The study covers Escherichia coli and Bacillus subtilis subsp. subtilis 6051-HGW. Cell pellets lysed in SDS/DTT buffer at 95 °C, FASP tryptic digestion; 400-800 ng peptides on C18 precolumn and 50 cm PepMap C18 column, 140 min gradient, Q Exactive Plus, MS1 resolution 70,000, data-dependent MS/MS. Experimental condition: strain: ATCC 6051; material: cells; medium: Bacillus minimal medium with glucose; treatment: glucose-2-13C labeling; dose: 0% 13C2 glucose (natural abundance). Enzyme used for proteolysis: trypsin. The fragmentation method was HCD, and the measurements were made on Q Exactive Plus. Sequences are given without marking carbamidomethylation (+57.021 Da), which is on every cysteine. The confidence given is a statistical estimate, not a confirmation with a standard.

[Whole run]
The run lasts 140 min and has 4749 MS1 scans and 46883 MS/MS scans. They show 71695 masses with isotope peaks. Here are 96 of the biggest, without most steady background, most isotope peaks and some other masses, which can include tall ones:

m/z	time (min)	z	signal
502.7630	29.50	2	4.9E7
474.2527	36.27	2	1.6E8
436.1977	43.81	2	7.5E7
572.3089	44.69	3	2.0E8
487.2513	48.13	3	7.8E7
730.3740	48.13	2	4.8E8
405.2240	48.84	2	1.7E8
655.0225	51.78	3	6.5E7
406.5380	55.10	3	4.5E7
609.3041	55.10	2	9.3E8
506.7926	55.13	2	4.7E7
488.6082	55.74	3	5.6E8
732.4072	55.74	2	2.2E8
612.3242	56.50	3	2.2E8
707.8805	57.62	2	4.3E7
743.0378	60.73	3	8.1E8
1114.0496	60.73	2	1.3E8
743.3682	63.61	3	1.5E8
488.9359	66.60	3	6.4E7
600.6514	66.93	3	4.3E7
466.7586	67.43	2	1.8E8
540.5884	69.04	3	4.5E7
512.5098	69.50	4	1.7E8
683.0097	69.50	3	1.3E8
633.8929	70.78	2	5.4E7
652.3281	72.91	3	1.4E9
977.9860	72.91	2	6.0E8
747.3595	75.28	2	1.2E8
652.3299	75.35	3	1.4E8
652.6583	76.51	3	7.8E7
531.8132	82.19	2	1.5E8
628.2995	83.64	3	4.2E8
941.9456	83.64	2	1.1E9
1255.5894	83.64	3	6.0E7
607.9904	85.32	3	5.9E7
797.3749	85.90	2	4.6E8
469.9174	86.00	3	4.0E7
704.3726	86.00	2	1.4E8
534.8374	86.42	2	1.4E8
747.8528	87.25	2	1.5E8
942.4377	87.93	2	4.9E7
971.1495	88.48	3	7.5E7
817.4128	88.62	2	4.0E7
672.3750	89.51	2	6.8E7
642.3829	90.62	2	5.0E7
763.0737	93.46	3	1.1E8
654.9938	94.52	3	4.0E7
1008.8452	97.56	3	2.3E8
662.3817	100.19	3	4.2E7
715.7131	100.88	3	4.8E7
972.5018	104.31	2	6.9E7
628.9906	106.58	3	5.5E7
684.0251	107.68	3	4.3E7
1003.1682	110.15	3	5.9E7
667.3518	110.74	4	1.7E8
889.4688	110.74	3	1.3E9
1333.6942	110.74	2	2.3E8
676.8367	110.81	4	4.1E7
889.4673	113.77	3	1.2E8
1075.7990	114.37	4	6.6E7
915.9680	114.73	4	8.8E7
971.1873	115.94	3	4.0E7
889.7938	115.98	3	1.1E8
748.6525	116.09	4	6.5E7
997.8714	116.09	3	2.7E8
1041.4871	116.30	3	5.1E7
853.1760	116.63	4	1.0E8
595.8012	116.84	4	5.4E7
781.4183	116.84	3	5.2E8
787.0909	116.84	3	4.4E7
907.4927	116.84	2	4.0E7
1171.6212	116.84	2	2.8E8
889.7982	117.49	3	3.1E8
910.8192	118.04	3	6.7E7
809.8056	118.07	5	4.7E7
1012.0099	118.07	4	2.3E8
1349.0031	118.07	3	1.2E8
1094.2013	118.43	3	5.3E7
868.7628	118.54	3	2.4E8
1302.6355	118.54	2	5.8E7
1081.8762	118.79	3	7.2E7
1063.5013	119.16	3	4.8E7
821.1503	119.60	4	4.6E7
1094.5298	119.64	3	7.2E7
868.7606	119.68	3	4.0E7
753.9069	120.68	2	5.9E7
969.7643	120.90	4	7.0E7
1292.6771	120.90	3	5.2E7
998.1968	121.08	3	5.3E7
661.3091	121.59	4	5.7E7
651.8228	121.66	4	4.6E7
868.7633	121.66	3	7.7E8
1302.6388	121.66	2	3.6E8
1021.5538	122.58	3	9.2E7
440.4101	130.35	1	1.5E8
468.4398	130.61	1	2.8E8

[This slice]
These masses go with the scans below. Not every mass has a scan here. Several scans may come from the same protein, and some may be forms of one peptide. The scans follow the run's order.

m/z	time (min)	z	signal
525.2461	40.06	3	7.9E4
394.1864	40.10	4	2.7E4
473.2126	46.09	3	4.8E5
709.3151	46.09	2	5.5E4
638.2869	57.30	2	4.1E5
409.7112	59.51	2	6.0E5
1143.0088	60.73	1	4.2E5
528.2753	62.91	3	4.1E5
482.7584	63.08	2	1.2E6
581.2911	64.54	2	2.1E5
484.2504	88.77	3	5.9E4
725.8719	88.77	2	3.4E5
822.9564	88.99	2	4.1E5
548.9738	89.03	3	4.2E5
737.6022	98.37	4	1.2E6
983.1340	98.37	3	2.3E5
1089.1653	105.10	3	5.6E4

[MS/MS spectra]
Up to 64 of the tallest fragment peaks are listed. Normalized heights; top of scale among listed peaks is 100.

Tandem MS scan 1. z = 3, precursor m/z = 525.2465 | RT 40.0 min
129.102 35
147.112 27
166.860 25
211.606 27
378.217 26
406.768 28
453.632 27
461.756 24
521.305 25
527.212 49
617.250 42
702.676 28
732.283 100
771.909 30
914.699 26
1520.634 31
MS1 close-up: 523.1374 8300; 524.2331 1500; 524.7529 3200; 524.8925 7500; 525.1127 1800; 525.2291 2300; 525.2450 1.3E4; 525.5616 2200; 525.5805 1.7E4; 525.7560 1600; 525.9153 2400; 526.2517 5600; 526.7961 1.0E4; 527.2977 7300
Candidates:
- RETDDDSPHFQVK - 90%
Source protein: Uncharacterized protein YukJ (yukJ, C0SPB1)
Ions assigned:
147.112	y1
521.305	y4
378.217	y6++
617.250	b5
732.283	b6
527.212	b9++
129.102	y1-H2O

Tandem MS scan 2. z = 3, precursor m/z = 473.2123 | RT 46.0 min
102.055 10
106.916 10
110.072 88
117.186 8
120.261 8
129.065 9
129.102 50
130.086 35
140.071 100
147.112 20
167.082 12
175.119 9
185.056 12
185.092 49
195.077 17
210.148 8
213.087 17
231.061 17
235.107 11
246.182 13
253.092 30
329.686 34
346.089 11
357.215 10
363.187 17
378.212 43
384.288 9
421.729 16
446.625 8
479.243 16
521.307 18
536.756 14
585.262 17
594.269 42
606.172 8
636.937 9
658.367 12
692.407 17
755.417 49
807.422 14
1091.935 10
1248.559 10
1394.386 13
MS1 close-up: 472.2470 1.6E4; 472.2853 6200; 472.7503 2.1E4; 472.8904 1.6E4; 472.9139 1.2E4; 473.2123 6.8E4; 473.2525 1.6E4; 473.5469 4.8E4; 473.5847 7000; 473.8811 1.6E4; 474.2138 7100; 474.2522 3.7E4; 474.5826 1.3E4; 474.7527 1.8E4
Compared with scan 1, this peptide measures about 156.10 Da lighter. Shared peaks include scan 1's y1, y4 and y6++.
Candidates:
- ETDDDSPHFQVK - 99%
Source protein: Uncharacterized protein YukJ (yukJ, C0SPB1)
Ions assigned:
147.112	y1
246.182	y2
521.307	y4
658.367	y5
329.686	y5++
755.417	y6
378.212	y6++
421.729	y7++
479.243	y8++
536.756	y9++
594.269	y10++
129.102	y1-H2O
130.086	y1-NH3
357.215	y3-NH3
585.262	y10-H2O++
213.087	b2-H2O
102.055	a1
167.082	int SP-H2O
185.092	int SP
231.061	int DD
346.089	int DDD
110.072	H immonium

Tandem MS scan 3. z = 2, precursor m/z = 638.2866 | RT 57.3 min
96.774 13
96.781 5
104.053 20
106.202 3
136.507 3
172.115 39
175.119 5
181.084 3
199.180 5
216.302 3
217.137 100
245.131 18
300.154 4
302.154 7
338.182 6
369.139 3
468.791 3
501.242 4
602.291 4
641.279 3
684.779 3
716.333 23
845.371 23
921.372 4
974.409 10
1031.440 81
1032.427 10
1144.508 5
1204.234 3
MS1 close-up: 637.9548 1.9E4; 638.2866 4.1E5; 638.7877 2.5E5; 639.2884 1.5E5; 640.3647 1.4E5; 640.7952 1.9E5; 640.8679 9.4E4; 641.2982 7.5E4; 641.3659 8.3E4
Candidates:
- MLGEENTYYR - 99%
Source protein: Uncharacterized protein YukJ (yukJ, C0SPB1)
Ions assigned:
175.119	y1
338.182	y2
501.242	y3
602.291	y4
716.333	y5
845.371	y6
974.409	y7
1031.440	y8
245.131	b2
302.154	b3
921.372	b8-NH3
217.137	a2
300.154	int LGE
104.053	M immonium

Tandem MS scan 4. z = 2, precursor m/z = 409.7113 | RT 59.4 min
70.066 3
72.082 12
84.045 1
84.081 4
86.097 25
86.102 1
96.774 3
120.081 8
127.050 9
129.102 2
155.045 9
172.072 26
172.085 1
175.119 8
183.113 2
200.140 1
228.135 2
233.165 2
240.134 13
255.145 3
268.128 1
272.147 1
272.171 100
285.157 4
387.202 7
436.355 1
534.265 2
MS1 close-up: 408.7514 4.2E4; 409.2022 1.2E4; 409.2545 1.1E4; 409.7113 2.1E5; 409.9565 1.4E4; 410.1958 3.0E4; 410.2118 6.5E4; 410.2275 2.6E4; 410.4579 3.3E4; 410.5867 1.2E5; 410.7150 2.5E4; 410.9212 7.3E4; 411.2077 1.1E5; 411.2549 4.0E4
Candidates:
- GNLFDPR - 98%
Source protein: Uncharacterized protein YukJ (yukJ, C0SPB1) (or a close relative)
Ions assigned:
175.119	y1
272.171	y2
387.202	y3
534.265	y4
172.072	b2
285.157	b3
255.145	y2-NH3
155.045	b2-NH3
268.128	b3-NH3
200.140	int NL-CO
228.135	int NL
70.066	P immonium
86.097	L/I immonium
120.081	F immonium

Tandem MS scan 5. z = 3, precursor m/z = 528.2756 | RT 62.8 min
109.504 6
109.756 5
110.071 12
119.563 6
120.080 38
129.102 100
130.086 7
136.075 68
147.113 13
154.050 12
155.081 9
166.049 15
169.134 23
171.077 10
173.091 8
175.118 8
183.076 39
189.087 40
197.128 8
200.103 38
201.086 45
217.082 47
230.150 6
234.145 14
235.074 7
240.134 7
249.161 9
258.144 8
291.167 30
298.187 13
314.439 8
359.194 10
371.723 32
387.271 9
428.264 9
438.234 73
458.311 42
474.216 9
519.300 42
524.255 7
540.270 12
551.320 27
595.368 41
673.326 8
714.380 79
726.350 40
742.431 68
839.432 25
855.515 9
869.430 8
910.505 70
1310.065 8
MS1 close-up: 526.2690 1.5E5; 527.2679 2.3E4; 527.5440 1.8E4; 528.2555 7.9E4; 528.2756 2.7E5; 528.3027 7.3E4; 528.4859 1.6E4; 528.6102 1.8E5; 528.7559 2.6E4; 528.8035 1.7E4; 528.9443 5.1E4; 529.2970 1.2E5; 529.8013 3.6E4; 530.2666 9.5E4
Candidates:
- AQDEKTPVYIFGSK - 99%
Source protein: Uncharacterized protein YukJ (yukJ, C0SPB1)
Ions assigned:
147.113	y1
234.145	y2
291.167	y3
438.234	y4
551.320	y5
714.380	y6
910.505	y8
200.103	b2
869.430	b8
129.102	y1-H2O
130.086	y1-NH3
183.076	b2-NH3
359.194	int EKT
474.216	int DEKT
120.080	F immonium
136.075	Y immonium

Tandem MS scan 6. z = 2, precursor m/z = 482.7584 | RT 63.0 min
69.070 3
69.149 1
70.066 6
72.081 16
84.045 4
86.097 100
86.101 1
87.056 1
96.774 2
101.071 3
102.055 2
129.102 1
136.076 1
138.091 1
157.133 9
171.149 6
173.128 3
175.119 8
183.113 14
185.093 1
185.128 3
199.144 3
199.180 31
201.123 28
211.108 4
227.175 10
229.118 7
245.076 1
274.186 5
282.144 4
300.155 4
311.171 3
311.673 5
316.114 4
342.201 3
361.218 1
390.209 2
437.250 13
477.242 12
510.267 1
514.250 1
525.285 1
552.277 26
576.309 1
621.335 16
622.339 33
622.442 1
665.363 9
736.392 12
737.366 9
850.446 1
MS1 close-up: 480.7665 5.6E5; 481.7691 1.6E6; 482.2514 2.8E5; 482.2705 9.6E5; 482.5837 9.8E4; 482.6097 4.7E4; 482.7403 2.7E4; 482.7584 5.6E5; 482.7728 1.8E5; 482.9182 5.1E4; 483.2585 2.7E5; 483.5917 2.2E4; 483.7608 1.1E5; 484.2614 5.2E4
Candidates:
- EVALDYVR - 99%
Source protein: Uncharacterized protein YukJ (yukJ, C0SPB1)
Ions assigned:
175.119	y1
274.186	y2
437.250	y3
552.277	y4
665.363	y5
736.392	y6
229.118	b2
300.155	b3
211.108	b2-H2O
282.144	b3-H2O
102.055	a1
201.123	a2
157.133	int AL-CO
185.128	int AL
72.081	V immonium
84.045	E-H2O immonium
86.097	L/I immonium
136.076	Y immonium

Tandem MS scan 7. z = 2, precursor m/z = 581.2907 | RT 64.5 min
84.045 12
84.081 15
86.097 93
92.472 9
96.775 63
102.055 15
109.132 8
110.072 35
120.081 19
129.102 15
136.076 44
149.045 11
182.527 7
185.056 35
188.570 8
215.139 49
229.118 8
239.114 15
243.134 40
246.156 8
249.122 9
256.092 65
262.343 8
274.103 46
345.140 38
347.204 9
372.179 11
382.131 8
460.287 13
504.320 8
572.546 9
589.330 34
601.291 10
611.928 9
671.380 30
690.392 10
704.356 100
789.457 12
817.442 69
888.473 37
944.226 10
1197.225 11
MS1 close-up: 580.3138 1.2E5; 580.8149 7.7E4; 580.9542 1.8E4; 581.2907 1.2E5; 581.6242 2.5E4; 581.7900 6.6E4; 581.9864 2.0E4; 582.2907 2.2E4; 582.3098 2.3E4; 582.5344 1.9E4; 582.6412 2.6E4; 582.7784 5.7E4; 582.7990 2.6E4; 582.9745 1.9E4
Candidates:
- DSAAIDEITAR - 99%
Source protein: 2,3-dihydro-2,3-dihydroxybenzoate dehydrogenase (dhbA, P39071)
Ions assigned:
246.156	y2
347.204	y3
460.287	y4
589.330	y5
704.356	y6
817.442	y7
888.473	y8
274.103	b3
345.140	b4
185.056	b2-H2O
256.092	b3-H2O
215.139	int IT
229.118	int ID
243.134	int EI
84.045	E-H2O immonium
86.097	L/I immonium
102.055	E immonium

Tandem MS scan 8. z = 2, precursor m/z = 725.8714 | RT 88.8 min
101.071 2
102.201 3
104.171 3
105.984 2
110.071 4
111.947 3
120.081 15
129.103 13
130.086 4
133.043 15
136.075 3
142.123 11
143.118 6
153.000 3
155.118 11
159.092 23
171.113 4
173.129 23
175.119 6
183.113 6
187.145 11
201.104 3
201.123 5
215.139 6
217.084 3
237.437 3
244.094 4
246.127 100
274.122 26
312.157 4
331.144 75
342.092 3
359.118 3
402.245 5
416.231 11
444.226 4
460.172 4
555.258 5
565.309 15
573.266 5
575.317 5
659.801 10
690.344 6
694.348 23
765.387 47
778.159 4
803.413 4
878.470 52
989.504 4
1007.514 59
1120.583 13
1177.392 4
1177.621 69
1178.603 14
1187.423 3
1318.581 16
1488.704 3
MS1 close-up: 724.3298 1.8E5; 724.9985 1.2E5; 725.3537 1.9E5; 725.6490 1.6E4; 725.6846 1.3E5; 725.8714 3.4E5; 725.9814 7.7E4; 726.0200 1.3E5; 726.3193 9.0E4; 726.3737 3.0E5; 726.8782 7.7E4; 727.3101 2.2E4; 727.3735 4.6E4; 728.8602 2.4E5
Candidates:
- CLGLELAEYNIR - 99%
Source protein: 2,3-dihydro-2,3-dihydroxybenzoate dehydrogenase (dhbA, P39071)
Ions assigned:
175.119	y1
402.245	y3
565.309	y4
694.348	y5
765.387	y6
878.470	y7
1007.514	y8
1120.583	y9
1177.621	y10
274.122	b2
331.144	b3
444.226	b4
573.266	b5
989.504	y8-H2O
555.258	b5-H2O
133.043	a1
246.127	a2
416.231	a4
143.118	int LG-CO
171.113	int LG
136.075	Y immonium

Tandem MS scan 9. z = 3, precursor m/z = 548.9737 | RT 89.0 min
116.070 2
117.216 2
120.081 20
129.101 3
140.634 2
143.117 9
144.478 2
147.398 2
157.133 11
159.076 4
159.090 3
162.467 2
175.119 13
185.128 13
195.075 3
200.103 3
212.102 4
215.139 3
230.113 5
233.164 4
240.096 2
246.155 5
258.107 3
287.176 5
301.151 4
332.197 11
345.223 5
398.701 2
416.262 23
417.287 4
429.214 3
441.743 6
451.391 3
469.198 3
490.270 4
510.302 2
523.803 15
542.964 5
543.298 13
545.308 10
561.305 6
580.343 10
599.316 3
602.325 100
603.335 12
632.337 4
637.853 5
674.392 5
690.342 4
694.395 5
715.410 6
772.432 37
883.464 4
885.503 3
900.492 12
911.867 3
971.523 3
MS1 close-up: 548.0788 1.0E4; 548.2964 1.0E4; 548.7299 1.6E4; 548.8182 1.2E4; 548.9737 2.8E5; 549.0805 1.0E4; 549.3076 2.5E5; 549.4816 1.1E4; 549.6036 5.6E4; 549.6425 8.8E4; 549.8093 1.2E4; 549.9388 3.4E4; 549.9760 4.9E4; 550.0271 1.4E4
Candidates:
- IAFITGAAQGIGEAVAR - 99%
Source protein: 2,3-dihydro-2,3-dihydroxybenzoate dehydrogenase (dhbA, P39071)
Ions assigned:
175.119	y1
246.155	y2
345.223	y3
416.262	y4
545.308	y5
602.325	y6
715.410	y7
772.432	y8
900.492	y9
971.523	y10
185.128	b2
332.197	b3
674.392	b7
883.464	y9-NH3
441.743	y9-H2O++
157.133	a2
542.964	precursor-H2O+++
543.298	precursor-NH3+++
159.076	int TG
200.103	int AQ
212.102	int TGA-H2O
215.139	int IT
230.113	int TGA
240.096	int GEA-H2O
258.107	int GEA
301.151	int TGAA
120.081	F immonium

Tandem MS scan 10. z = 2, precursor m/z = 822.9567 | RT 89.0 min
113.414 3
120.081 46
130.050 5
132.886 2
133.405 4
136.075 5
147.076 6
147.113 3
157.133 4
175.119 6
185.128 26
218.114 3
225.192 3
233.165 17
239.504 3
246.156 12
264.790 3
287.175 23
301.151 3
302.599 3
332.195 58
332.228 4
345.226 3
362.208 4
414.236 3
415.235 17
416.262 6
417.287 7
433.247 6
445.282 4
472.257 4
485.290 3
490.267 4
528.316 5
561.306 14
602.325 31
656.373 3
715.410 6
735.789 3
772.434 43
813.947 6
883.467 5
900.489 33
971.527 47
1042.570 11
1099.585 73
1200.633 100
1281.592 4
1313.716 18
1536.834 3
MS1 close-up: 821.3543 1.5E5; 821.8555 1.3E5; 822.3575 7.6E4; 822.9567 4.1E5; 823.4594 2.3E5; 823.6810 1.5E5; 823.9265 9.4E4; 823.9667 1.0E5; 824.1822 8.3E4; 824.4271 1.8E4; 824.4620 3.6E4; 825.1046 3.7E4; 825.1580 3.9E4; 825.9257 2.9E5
The same neutral mass as scan 9, in a different charge state and at about the same time. The peaks in common include that scan's y2, y3, y4, y6, y7, y8, y9 and y10.
Candidates:
- IAFITGAAQGIGEAVAR - 99%
Source protein: 2,3-dihydro-2,3-dihydroxybenzoate dehydrogenase (dhbA, P39071)
Ions assigned:
175.119	y1
246.156	y2
345.226	y3
416.262	y4
602.325	y6
715.410	y7
772.434	y8
900.489	y9
971.527	y10
1042.570	y11
1099.585	y12
1200.633	y13
1313.716	y14
185.128	b2
332.195	b3
445.282	b4
883.467	y9-NH3
528.316	b5-H2O
656.373	b7-H2O
157.133	a2
417.287	a4
813.947	precursor-H2O++
301.151	int TGAA
362.208	int FIT
433.247	int AFIT
120.081	F immonium

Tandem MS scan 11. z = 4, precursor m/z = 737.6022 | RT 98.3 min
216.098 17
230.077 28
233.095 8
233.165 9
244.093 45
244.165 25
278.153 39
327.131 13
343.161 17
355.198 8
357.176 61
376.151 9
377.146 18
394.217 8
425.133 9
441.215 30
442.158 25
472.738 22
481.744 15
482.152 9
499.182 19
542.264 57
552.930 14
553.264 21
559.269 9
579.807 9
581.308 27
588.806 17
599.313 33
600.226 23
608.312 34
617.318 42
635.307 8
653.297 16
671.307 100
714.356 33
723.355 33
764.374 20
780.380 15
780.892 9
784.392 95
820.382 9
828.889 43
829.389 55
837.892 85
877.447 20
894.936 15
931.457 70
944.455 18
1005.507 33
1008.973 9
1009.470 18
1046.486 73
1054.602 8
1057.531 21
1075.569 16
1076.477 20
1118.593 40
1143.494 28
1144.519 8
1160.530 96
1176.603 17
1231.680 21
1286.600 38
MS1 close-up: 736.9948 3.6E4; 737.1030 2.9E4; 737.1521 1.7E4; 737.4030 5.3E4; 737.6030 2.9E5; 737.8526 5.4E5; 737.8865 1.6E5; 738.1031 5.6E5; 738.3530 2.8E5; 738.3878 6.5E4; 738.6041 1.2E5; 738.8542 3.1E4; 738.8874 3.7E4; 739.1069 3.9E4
Candidates:
- EMKPLPHEITGPDNDLNDFIETYMK - 99%
Source protein: Uncharacterized protein YukJ (yukJ, C0SPB1)
Ions assigned:
278.153	y2
441.215	y3
542.264	y4
671.307	y5
784.392	y6
931.457	y7
1046.486	y8
1160.530	y9
481.744	b8++
1075.569	b9
1176.603	b10
588.806	b10++
617.318	b11++
723.355	b13++
780.380	b14++
837.892	b15++
1008.973	b18++
653.297	y5-H2O
1143.494	y9-NH3
581.308	b5-H2O
944.455	b8-H2O
472.738	b8-H2O++
579.807	b10-H2O++
608.312	b11-H2O++
714.356	b13-H2O++
828.889	b15-H2O++
829.389	b15-NH3++
233.095	a2
230.077	int DN
327.131	int PDN
343.161	int NDL
377.146	int NDF
442.158	int PDND
1009.470	b18++ isotope

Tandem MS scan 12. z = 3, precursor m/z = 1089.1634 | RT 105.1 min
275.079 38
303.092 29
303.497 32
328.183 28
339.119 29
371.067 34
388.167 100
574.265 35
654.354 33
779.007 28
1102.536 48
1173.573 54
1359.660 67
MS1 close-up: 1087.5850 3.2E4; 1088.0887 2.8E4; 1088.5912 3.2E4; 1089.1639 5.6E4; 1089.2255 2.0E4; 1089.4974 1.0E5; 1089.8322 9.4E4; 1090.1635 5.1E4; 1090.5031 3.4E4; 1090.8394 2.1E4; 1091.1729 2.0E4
Candidates:
- CNIVSPGSTETDMQWSLWADENGAEQVIK - 60%
- none of these - 40%
Source protein: 2,3-dihydro-2,3-dihydroxybenzoate dehydrogenase (dhbA, P39071), if the peptide is right
Ions assigned:
1102.536	y10
1173.573	y11
1359.660	y12
275.079	b2
388.167	b3
574.265	b5

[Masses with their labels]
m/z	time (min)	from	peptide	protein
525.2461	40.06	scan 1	RETDDDSPHFQVK	yukJ
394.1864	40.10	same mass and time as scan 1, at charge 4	RETDDDSPHFQVK	yukJ
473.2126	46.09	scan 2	ETDDDSPHFQVK	yukJ
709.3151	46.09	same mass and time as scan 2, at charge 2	ETDDDSPHFQVK	yukJ
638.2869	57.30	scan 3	MLGEENTYYR	yukJ
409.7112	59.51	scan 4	GNLFDPR	yukJ (or a close relative)
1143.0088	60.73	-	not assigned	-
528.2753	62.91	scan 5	AQDEKTPVYIFGSK	yukJ
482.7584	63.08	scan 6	EVALDYVR	yukJ
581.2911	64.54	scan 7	DSAAIDEITAR	dhbA
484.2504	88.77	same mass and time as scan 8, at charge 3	CLGLELAEYNIR	dhbA
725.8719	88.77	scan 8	CLGLELAEYNIR	dhbA
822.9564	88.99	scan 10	IAFITGAAQGIGEAVAR	dhbA
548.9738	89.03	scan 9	IAFITGAAQGIGEAVAR	dhbA
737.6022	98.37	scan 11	EMKPLPHEITGPDNDLNDFIETYMK	yukJ
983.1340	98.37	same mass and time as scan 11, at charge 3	EMKPLPHEITGPDNDLNDFIETYMK	yukJ
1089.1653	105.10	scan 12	CNIVSPGSTETDMQWSLWADENGAEQVIK (uncertain)	dhbA, if the peptide is right

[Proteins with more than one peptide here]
- Scans 1, 2, 3, 4, 5, 6 and 11: 7 peptides of Uncharacterized protein YukJ (yukJ, C0SPB1). These scans cover residues 18-40, 86-125 and 127-140 of its 225 residues. 1 of the peptides could also come from a close relative.
- Scans 7, 8, 9 and 10: 3 peptides of 2,3-dihydro-2,3-dihydroxybenzoate dehydrogenase (dhbA, P39071). These scans cover residues 10-26, 68-78 and 170-181 of its 261 residues. Scan 12 may belong here too.